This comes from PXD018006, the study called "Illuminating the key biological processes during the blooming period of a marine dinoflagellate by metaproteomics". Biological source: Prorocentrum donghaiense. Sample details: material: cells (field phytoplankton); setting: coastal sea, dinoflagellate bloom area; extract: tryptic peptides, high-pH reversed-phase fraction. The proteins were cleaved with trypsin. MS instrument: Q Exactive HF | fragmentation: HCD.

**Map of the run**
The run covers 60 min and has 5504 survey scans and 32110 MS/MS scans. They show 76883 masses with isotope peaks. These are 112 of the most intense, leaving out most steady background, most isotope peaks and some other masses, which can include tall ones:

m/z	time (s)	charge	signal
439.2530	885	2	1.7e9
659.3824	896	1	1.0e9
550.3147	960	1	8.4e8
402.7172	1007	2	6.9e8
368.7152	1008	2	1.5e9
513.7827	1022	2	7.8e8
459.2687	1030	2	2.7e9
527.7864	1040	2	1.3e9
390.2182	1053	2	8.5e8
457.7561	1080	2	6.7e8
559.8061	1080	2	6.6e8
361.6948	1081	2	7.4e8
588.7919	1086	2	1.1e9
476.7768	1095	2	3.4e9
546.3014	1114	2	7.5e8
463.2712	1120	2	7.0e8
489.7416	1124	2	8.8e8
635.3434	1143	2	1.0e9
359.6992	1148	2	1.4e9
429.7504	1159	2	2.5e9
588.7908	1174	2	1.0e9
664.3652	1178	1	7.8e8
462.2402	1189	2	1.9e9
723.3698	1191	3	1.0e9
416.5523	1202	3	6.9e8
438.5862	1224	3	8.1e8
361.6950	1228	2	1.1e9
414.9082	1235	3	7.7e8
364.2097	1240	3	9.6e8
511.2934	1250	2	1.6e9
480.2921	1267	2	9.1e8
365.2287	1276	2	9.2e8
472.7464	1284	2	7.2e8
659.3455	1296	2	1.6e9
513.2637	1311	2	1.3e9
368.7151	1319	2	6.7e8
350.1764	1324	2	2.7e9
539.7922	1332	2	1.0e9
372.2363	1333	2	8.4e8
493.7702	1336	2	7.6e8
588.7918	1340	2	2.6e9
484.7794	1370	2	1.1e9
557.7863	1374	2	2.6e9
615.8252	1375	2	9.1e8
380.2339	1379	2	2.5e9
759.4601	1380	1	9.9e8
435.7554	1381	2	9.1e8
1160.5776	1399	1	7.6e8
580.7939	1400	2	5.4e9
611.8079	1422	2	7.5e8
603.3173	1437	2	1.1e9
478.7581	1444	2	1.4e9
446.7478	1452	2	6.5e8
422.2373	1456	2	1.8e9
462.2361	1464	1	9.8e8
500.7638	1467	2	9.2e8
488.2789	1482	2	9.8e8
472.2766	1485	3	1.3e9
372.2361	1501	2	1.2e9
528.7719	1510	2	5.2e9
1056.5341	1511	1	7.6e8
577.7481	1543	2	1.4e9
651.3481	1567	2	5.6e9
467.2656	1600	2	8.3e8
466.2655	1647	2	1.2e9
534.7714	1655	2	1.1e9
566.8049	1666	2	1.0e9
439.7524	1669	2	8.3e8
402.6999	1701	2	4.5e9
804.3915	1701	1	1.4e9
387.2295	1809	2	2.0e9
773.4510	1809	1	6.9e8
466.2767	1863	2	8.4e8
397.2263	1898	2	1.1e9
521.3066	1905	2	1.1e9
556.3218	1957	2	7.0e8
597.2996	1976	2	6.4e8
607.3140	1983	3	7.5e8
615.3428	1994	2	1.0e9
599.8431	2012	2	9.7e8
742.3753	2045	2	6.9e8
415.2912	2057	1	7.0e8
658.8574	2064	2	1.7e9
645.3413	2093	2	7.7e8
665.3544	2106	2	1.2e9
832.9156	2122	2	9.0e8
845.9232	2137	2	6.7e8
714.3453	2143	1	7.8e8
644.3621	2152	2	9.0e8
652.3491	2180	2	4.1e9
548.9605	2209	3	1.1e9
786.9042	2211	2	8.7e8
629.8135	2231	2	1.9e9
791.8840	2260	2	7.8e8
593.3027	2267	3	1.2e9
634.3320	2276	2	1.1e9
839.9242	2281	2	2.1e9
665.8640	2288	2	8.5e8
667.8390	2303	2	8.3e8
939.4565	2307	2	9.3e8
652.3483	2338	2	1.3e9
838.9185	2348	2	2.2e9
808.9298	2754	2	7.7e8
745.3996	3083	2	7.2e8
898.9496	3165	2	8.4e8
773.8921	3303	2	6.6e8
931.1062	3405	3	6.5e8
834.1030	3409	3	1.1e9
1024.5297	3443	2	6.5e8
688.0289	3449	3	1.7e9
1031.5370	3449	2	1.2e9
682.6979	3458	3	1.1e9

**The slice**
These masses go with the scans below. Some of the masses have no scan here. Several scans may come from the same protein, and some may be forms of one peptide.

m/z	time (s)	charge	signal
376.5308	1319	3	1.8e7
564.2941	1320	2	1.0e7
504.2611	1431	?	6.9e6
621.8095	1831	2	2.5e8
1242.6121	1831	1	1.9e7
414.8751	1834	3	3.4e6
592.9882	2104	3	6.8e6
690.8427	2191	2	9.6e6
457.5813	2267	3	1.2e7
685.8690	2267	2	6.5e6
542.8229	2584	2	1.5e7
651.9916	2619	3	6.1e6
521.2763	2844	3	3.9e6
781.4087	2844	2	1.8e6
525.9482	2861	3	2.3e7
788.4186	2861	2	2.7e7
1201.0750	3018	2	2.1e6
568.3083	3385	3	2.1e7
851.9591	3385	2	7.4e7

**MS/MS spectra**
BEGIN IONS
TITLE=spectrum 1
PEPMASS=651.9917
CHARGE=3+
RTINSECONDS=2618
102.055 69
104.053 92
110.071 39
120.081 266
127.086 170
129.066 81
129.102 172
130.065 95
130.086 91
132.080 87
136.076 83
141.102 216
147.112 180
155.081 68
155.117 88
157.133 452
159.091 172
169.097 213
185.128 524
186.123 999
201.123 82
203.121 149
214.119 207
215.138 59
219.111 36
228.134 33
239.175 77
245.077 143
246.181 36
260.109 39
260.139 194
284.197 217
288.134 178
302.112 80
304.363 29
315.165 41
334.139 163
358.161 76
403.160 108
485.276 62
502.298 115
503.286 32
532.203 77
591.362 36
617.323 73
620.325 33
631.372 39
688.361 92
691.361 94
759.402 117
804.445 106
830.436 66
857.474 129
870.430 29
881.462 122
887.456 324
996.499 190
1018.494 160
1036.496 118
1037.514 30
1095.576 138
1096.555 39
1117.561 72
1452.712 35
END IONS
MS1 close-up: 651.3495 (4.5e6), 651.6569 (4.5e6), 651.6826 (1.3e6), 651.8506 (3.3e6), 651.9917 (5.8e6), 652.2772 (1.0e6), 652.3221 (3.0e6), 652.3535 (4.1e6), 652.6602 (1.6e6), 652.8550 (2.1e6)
Peptide: NVTWDELVDSYKEQVK selected as M+1
Confidence in the match: near certain, 99%
Fragment assignments:
mz,ion
147.112,y1
246.181,y2
503.286,y4
631.372,y5
881.462,y7
996.499,y8
1095.576,y9
1452.712,y12
870.430,y14^2
214.119,b2
315.165,b3
129.102,y1-H2O
130.086,y1-NH3
485.276,y4-H2O
186.123,a2
358.161,internal DEL
403.160,internal TWD
532.203,internal TWDE
102.055,immonium E
136.076,immonium Y
159.091,immonium W

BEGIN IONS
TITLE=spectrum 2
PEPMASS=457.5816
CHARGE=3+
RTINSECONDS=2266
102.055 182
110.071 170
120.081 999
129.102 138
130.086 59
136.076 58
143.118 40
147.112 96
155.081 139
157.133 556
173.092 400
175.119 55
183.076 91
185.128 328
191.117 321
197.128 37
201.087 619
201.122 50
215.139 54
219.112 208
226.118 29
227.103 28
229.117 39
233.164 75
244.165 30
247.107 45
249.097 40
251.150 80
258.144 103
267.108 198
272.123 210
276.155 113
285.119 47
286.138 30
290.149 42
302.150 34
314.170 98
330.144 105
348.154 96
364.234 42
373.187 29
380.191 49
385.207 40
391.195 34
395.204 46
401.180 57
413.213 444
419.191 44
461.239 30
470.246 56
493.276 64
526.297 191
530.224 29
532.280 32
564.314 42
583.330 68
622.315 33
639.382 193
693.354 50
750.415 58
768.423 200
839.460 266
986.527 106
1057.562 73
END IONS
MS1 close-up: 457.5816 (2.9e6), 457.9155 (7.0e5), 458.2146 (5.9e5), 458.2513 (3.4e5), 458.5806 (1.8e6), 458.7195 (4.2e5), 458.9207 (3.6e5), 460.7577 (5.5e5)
Peptide: LAEAFAELIHEK
Confidence in the match: near certain, 99%
Fragment assignments:
mz,ion
147.112,y1
276.155,y2
413.213,y3
526.297,y4
639.382,y5
768.423,y6
839.460,y7
986.527,y8
1057.562,y9
185.128,b2
314.170,b3
385.207,b4
532.280,b5
129.102,y1-H2O
130.086,y1-NH3
258.144,y2-H2O
395.204,y3-H2O
750.415,y6-H2O
157.133,a2
173.092,internal AE-CO
183.076,internal AE-H2O
191.117,internal AF-CO
201.087,internal AE
219.112,internal AF
249.097,internal HE-H2O
251.150,internal IH
267.108,internal HE
272.123,internal AEA
290.149,internal AFA
330.144,internal EAF-H2O
348.154,internal EAF
364.234,internal LIH
380.191,internal IHE
419.191,internal AEAF
461.239,internal FAEL
493.276,internal ELIH
102.055,immonium E
110.071,immonium H
120.081,immonium F

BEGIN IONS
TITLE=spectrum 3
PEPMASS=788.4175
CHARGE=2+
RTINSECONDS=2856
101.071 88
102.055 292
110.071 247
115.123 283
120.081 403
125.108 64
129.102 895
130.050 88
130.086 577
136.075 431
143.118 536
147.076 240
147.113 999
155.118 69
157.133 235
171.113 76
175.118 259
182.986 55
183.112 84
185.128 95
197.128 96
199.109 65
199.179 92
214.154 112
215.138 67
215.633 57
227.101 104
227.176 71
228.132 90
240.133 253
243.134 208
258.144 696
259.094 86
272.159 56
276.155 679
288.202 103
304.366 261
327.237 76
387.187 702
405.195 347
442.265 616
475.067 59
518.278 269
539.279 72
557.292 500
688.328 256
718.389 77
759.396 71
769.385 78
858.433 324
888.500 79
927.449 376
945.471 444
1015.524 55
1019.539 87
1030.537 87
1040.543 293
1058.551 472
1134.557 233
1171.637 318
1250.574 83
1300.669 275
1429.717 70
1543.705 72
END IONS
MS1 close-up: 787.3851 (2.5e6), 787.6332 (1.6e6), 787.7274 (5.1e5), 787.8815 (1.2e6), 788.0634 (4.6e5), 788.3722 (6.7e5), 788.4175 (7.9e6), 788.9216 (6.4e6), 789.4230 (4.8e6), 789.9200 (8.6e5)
Peptide: K[Methyl]AIDDMVASLLEEK
Confidence in the match: very likely, 90%
Fragment assignments:
mz,ion
147.113,y1
276.155,y2
405.195,y3
518.278,y4
718.389,y6
888.500,y8
1019.539,y9
1134.557,y10
214.154,b2
327.237,b3
442.265,b4
557.292,b5
688.328,b6
858.433,b8
945.471,b9
1058.551,b10
1171.637,b11
1300.669,b12
1429.717,b13
129.102,y1-H2O
130.086,y1-NH3
258.144,y2-H2O
387.187,y3-H2O
197.128,b2-NH3
539.279,b5-H2O
769.385,b7-H2O
927.449,b9-H2O
1040.543,b10-H2O
115.123,a1
143.118,internal VA-CO
157.133,internal AI-CO
171.113,internal VA
185.128,internal AI
199.179,internal LL-CO
215.138,internal LE-CO
227.176,internal LL
243.134,internal LE
272.159,internal ASL
102.055,immonium E

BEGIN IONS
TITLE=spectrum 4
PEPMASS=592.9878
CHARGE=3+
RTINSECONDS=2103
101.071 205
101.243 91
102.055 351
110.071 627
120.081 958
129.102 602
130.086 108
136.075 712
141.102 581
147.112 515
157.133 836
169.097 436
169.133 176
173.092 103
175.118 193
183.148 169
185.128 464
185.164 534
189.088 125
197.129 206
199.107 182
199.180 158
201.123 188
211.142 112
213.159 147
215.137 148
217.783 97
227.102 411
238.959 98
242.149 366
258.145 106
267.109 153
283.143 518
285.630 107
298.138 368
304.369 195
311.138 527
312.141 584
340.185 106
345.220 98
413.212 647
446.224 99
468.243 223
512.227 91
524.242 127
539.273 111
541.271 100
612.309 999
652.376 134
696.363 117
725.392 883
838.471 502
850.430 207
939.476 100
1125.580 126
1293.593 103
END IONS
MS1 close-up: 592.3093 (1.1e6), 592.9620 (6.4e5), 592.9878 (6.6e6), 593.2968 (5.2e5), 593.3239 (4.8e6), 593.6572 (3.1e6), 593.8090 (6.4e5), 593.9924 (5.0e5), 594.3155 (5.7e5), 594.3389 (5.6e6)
Peptide: APEIQIDTALIAQHEK
Confidence in the match: near certain, 99%
Fragment assignments:
mz,ion
147.112,y1
413.212,y3
541.271,y4
612.309,y5
725.392,y6
838.471,y7
1125.580,y10
169.097,b2
298.138,b3
539.273,b5
939.476,b9
129.102,y1-H2O
130.086,y1-NH3
258.145,y2-H2O
524.242,y4-NH3
850.430,b8-H2O
141.102,a2
340.185,internal PEI
468.243,internal PEIQ
101.071,immonium Q
102.055,immonium E
110.071,immonium H

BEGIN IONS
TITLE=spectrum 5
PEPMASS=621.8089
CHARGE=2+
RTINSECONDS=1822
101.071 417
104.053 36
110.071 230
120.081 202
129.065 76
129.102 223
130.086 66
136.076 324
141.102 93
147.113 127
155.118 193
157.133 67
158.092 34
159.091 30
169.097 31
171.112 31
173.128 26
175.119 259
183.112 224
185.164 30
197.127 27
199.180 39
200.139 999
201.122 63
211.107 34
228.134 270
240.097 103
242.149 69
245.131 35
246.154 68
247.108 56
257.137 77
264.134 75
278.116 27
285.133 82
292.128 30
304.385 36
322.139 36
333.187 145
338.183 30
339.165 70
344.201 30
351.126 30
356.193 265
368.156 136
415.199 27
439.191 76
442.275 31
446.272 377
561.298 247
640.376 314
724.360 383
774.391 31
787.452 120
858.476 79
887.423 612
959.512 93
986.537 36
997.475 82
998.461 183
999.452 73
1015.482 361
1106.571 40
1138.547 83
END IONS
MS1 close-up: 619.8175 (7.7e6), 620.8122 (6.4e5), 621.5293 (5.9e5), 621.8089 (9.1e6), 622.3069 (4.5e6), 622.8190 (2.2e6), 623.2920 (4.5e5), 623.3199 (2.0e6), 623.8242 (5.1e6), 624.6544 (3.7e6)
Peptide: NLQYYDLSAR
Confidence in the match: near certain, 99%
Fragment assignments:
mz,ion
175.119,y1
246.154,y2
333.187,y3
446.272,y4
561.298,y5
724.360,y6
887.423,y7
1015.482,y8
228.134,b2
356.193,b3
158.092,y1-NH3
998.461,y8-NH3
211.107,b2-NH3
338.183,b3-H2O
339.165,b3-NH3
200.139,a2
173.128,internal LS-CO
183.112,internal LS-H2O
201.122,internal LS
242.149,internal LQ
264.134,internal QY-CO
292.128,internal QY
101.071,immonium Q
136.076,immonium Y

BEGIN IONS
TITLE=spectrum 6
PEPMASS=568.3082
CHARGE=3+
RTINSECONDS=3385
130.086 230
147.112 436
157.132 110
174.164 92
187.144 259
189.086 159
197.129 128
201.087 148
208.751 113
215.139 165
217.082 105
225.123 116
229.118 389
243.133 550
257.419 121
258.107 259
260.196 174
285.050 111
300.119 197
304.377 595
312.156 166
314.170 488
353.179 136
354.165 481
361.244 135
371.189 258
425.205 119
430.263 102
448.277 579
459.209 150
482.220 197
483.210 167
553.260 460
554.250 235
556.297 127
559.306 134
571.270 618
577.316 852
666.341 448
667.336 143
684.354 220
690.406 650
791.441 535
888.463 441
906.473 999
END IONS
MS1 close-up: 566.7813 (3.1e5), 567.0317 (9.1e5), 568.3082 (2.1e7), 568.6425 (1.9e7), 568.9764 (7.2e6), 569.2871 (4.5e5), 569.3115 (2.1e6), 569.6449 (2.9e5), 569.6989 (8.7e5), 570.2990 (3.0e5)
Peptide: QELLAQ[Deamidated]IDTLESTIK
Confidence in the match: very likely, 90%
Fragment assignments:
mz,ion
147.112,y1
260.196,y2
361.244,y3
448.277,y4
577.316,y5
690.406,y6
791.441,y7
906.473,y8
258.107,b2
371.189,b3
684.354,b6
130.086,y1-NH3
430.263,y4-H2O
559.306,y5-H2O
888.463,y8-H2O
353.179,b3-H2O
354.165,b3-NH3
666.341,b6-H2O
187.144,internal TL-CO
189.086,internal ST
197.129,internal TL-H2O
201.087,internal AQ[Deamidated]
215.139,internal TL
217.082,internal DT
225.123,internal EL-H2O
229.118,internal ID
243.133,internal EL
314.170,internal LAQ[Deamidated]
459.209,internal Q[Deamidated]IDT

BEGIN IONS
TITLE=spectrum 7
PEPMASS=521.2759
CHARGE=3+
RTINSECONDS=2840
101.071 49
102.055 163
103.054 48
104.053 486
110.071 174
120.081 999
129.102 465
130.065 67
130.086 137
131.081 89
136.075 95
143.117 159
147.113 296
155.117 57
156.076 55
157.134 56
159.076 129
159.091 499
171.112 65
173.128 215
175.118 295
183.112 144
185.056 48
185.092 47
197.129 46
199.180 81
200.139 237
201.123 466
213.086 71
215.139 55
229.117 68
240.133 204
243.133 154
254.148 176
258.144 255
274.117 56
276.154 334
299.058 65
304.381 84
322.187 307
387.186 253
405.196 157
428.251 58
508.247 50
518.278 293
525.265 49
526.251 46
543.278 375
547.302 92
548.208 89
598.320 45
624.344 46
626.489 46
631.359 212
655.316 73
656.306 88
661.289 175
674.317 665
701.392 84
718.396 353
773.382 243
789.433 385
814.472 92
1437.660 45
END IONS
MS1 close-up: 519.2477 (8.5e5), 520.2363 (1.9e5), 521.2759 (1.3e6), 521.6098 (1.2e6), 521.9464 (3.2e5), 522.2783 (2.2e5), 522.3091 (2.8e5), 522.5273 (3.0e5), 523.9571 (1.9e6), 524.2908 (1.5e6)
Against scan 3, the neutral mass is about 14.01 Da lighter. Shared peaks include scan 3's y1, y2, y3, y4 and y6. Shifted by that mass: that scan's b2 to 200.139, b4 to 428.251, b5 to 543.278, b6 to 674.317.
Peptide: KAIDDMVASLLEEK
Confidence in the match: near certain, 99%
Fragment assignments:
mz,ion
147.113,y1
276.154,y2
405.196,y3
518.278,y4
631.359,y5
718.396,y6
789.433,y7
200.139,b2
428.251,b4
543.278,b5
674.317,b6
773.382,b7
129.102,y1-H2O
130.086,y1-NH3
258.144,y2-H2O
387.186,y3-H2O
183.112,b2-NH3
525.265,b5-H2O
526.251,b5-NH3
656.306,b6-H2O
131.081,internal AS-CO
143.117,internal VA-CO
159.076,internal AS
171.112,internal VA
173.128,internal SL-CO
201.123,internal SL
215.139,internal LE-CO
229.117,internal ID
243.133,internal LE
102.055,immonium E
104.053,immonium M

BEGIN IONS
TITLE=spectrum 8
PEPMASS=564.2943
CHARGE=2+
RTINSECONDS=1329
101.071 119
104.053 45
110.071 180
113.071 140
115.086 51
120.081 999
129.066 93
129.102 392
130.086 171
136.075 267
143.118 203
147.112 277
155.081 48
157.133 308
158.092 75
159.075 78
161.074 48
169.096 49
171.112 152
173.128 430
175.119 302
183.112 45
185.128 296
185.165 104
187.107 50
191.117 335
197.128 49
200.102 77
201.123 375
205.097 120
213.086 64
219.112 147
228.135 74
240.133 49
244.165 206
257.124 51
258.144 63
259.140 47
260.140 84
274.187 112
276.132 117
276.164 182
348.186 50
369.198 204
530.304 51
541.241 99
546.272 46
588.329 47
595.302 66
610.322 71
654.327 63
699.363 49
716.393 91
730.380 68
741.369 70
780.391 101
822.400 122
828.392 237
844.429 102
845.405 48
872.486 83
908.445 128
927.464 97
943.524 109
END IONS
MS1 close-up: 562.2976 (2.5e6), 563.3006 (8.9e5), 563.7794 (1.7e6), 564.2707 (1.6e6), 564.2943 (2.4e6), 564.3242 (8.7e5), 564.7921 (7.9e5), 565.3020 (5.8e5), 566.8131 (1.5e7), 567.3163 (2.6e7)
Peptide: SLVSSLGDHGR
Confidence in the match: near certain, 99%
Fragment assignments:
mz,ion
175.119,y1
369.198,y3
541.241,y5
654.327,y6
741.369,y7
828.392,y8
927.464,y9
201.123,b2
158.092,y1-NH3
183.112,b2-H2O
173.128,a2
240.133,internal SLG-H2O
258.144,internal SLG
110.071,immonium H

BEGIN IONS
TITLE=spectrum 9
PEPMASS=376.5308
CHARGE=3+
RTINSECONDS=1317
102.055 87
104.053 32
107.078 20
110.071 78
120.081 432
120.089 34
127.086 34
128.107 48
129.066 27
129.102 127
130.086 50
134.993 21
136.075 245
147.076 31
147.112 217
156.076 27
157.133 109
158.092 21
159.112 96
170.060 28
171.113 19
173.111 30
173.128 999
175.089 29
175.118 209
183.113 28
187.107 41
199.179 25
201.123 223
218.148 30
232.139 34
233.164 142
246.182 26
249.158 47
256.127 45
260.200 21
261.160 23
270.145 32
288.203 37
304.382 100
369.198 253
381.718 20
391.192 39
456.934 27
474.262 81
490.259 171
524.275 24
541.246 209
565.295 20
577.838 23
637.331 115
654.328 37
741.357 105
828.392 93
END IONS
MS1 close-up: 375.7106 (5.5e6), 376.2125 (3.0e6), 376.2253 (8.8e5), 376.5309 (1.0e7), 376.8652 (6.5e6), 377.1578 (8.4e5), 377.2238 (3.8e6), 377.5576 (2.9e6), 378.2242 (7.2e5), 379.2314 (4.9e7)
Same neutral mass as scan 8, in a different charge state and at about the same time. The peaks in common include scan 8's b2, y1, y3, y5, y6, y7 and y8.
Peptide: SLVSSLGDHGR
Confidence in the match: near certain, 99%
Fragment assignments:
mz,ion
175.118,y1
232.139,y2
369.198,y3
541.246,y5
654.328,y6
741.357,y7
828.392,y8
201.123,b2
158.092,y1-NH3
183.113,b2-H2O
173.128,a2
159.112,internal VS-CO
171.113,internal LG
187.107,internal VS
110.071,immonium H

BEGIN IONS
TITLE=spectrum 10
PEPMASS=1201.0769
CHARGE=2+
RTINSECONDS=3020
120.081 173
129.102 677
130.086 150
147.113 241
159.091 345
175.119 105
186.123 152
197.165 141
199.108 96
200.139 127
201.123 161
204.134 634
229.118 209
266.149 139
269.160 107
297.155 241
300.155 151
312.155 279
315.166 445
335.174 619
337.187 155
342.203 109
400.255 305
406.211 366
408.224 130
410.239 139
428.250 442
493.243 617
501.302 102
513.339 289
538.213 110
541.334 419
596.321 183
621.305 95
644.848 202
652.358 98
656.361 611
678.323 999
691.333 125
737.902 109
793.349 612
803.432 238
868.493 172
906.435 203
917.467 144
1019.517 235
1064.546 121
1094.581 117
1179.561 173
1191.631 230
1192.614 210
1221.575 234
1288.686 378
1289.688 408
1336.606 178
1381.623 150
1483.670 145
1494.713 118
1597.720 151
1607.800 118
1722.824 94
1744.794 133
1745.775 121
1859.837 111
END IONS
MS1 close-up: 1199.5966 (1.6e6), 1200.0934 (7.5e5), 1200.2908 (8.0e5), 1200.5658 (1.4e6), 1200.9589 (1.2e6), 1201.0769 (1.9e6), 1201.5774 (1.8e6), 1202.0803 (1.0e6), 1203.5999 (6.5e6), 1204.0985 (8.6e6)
Peptide: KADILDFNFDSDLIDGQSAMGK selected as M+1
Confidence in the match: near certain, 99%
Fragment assignments:
mz,ion
147.113,y1
204.134,y2
335.174,y3
406.211,y4
493.243,y5
621.305,y6
678.323,y7
793.349,y8
906.435,y9
1019.517,y10
1221.575,y12
1336.606,y13
1483.670,y14
1597.720,y15
1744.794,y16
200.139,b2
315.166,b3
428.250,b4
541.334,b5
656.361,b6
803.432,b7
917.467,b8
1064.546,b9
1179.561,b10
1381.623,b12
1494.713,b13
1607.800,b14
1722.824,b15
129.102,y1-H2O
130.086,y1-NH3
186.123,y2-H2O
297.155,b3-H2O
410.239,b4-H2O
400.255,a4
513.339,a5
201.123,internal DI-CO
229.118,internal DI
300.155,internal ADI
342.203,internal DIL
120.081,immonium F

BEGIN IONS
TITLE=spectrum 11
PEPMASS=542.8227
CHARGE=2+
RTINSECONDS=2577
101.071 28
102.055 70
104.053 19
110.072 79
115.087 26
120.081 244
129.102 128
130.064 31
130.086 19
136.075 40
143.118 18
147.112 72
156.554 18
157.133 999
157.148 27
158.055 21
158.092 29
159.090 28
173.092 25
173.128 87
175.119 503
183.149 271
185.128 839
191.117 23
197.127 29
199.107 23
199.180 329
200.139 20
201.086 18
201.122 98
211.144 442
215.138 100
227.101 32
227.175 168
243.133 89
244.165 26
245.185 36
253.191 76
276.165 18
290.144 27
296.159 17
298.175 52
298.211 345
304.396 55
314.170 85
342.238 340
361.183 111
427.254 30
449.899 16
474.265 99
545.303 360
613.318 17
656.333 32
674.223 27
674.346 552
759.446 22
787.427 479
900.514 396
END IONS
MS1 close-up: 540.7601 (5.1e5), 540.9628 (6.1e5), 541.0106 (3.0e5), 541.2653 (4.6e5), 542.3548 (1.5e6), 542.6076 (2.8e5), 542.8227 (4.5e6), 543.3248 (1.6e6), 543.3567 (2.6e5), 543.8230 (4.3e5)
Peptide: AILLEALADR
Confidence in the match: near certain, 99%
Fragment assignments:
mz,ion
175.119,y1
290.144,y2
361.183,y3
474.265,y4
545.303,y5
674.346,y6
787.427,y7
900.514,y8
185.128,b2
298.211,b3
158.092,y1-NH3
656.333,y6-H2O
157.133,a2
173.092,internal EA-CO
199.180,internal IL-CO
201.086,internal EA
215.138,internal LE-CO
227.175,internal IL
243.133,internal LE
296.159,internal LEA-H2O
314.170,internal LEA
427.254,internal LLEA
102.055,immonium E

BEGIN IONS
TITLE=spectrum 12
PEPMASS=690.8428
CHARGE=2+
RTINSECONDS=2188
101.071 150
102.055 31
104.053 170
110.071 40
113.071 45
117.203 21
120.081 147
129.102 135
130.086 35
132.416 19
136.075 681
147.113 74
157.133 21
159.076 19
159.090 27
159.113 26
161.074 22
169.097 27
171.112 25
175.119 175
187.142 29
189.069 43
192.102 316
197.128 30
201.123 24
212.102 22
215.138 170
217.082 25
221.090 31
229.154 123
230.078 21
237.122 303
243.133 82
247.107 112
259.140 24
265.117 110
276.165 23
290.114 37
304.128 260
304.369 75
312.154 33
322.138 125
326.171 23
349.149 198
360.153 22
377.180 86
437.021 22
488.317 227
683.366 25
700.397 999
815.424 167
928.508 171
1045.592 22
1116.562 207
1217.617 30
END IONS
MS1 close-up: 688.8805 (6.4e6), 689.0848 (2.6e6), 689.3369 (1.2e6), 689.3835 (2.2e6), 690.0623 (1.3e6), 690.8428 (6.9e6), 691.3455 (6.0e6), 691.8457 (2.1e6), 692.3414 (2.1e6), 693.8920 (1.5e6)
Peptide: YTGMLDPDLVTR
Confidence in the match: near certain, 99%
Fragment assignments:
mz,ion
175.119,y1
276.165,y2
488.317,y4
700.397,y6
815.424,y7
928.508,y8
1116.562,y10
1217.617,y11
265.117,b2
322.138,b3
259.140,y2-NH3
683.366,y6-NH3
247.107,b2-H2O
304.128,b3-H2O
237.122,a2
159.076,internal TG
161.074,internal GM-CO
189.069,internal GM
201.123,internal VT
290.114,internal TGM
326.171,internal LDP
104.053,immonium M
136.075,immonium Y

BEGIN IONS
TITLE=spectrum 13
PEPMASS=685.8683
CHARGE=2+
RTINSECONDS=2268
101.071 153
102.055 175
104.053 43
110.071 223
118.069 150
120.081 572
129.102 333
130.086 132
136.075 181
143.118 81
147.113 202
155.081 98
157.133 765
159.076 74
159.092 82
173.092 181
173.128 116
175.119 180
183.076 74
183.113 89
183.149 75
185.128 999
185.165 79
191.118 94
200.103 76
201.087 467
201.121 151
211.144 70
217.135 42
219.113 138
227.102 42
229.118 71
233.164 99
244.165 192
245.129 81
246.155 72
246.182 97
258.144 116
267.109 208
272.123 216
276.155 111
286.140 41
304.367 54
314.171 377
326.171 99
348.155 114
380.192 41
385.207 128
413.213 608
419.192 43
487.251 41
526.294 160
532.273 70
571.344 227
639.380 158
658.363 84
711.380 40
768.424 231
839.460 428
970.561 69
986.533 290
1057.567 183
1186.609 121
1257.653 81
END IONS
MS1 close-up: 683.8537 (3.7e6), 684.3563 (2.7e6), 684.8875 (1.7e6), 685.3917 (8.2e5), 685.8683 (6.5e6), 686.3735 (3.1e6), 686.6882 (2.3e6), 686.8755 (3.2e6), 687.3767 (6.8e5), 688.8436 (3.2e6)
Same neutral mass as scan 2, at another charge and at about the same time. Shared peaks include scan 2's y2, y3, y4, y5, y6, y7, y8 and y9.
Peptide: LAEAFAELIHEK
Confidence in the match: near certain, 99%
Fragment assignments:
mz,ion
147.113,y1
276.155,y2
413.213,y3
526.294,y4
639.380,y5
768.424,y6
839.460,y7
986.533,y8
1057.567,y9
1186.609,y10
1257.653,y11
185.128,b2
314.171,b3
385.207,b4
532.273,b5
129.102,y1-H2O
130.086,y1-NH3
258.144,y2-H2O
157.133,a2
173.092,internal AE-CO
183.076,internal AE-H2O
191.118,internal AF-CO
201.087,internal AE
219.113,internal AF
267.109,internal HE
272.123,internal AEA
348.155,internal EAF
380.192,internal IHE
419.192,internal AEAF
102.055,immonium E
110.071,immonium H
120.081,immonium F

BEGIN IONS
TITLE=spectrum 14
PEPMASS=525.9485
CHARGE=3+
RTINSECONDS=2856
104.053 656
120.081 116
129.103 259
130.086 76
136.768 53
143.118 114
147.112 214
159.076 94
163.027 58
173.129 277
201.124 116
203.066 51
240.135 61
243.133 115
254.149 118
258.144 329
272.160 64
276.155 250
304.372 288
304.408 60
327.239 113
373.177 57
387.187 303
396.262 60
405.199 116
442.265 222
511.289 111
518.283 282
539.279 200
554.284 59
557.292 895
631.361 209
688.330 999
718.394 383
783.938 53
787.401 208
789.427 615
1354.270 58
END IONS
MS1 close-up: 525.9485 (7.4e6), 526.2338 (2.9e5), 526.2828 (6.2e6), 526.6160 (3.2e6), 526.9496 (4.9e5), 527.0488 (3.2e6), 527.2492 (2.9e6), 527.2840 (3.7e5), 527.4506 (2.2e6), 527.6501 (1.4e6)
The same neutral mass as scan 3, in a different charge state and at about the same time. Recurring here: that scan's b4, b5, b6, y1, y2, y3, y4 and y6.
Peptide: K[Methyl]AIDDMVASLLEEK
Confidence in the match: likely, 75%
Also possible: KAID[Methyl]DMVASLLEEK (long shot, 15%)
Fragment assignments under the best match:
mz,ion
147.112,y1
276.155,y2
405.199,y3
518.283,y4
631.361,y5
718.394,y6
789.427,y7
327.239,b3
442.265,b4
557.292,b5
688.330,b6
787.401,b7
129.103,y1-H2O
130.086,y1-NH3
258.144,y2-H2O
387.187,y3-H2O
539.279,b5-H2O
159.076,internal AS
173.129,internal SL-CO
201.124,internal SL
243.133,internal LE
254.149,internal ASL-H2O
272.160,internal ASL
104.053,immonium M

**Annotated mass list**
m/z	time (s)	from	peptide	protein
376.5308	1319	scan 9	SLVSSLGDHGR	PA domain-containing protein (A0ABN9VN85)
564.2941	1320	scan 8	SLVSSLGDHGR	PA domain-containing protein (A0ABN9VN85)
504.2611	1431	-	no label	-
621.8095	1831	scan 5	NLQYYDLSAR	GTP-binding nuclear protein (A0ABN9YB24)
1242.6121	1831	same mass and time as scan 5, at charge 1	NLQYYDLSAR	GTP-binding nuclear protein (A0ABN9YB24)
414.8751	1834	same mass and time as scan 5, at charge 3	NLQYYDLSAR	GTP-binding nuclear protein (A0ABN9YB24)
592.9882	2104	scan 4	APEIQIDTALIAQHEK	GTP-binding nuclear protein (A0ABN9YB24)
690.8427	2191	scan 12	YTGMLDPDLVTR	PA domain-containing protein (A0ABN9VN85)
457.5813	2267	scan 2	LAEAFAELIHEK	methionine synthase (A0ABN9W1V3)
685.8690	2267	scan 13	LAEAFAELIHEK	methionine synthase (A0ABN9W1V3)
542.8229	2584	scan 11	AILLEALADR	methionine synthase (A0ABN9W1V3)
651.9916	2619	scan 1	NVTWDELVDSYKEQVK selected as M+1	a variant or close relative of methionine synthase (A0ABN9W1V3)
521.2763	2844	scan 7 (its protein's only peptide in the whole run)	KAIDDMVASLLEEK	Cytochrome b5 heme-binding domain-containing protein (A0ABN9R4H5) (rests on one peptide)
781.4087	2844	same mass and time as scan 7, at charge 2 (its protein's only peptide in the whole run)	KAIDDMVASLLEEK	Cytochrome b5 heme-binding domain-containing protein (A0ABN9R4H5) (rests on one peptide)
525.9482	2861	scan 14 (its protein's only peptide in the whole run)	K[Methyl]AIDDMVASLLEEK (site uncertain)	Cytochrome b5 heme-binding domain-containing protein (A0ABN9R4H5) (rests on one peptide)
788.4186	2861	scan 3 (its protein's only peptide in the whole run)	K[Methyl]AIDDMVASLLEEK	Cytochrome b5 heme-binding domain-containing protein (A0ABN9R4H5) (rests on one peptide)
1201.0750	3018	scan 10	KADILDFNFDSDLIDGQSAMGK selected as M+1	methionine synthase (A0ABN9W1V3)
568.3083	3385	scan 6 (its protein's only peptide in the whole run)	QELLAQ[Deamidated]IDTLESTIK	Cytochrome b5 heme-binding domain-containing protein (A0ABN9R4H5) (rests on one peptide)
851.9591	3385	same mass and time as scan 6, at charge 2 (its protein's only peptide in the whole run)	QELLAQ[Deamidated]IDTLESTIK	Cytochrome b5 heme-binding domain-containing protein (A0ABN9R4H5) (rests on one peptide)

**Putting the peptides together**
- Scans 1, 2, 10, 11 and 13: 4 peptides of methionine synthase (PCOR1329_LOCUS63264, A0ABN9W1V3, Prorocentrum cordatum) or of its close relatives.
- Scans 3, 6, 7 and 14: 2 peptides of Cytochrome b5 heme-binding domain-containing protein (PCOR1329_LOCUS17516, A0ABN9R4H5, Prorocentrum cordatum). These scans cover residues 400-413 and 442-456 of its 1688 residues.
- Scans 4 and 5: 2 peptides of GTP-binding nuclear protein (PCOR1329_LOCUS83399, A0ABN9YB24, Prorocentrum cordatum). These scans cover residues 138-147 and 178-193 of its 210 residues.
- Scans 8, 9 and 12: 2 peptides of PA domain-containing protein (PCOR1329_LOCUS59625, A0ABN9VN85, Prorocentrum cordatum). These scans cover residues 32-42 and 377-388 of its 478 residues.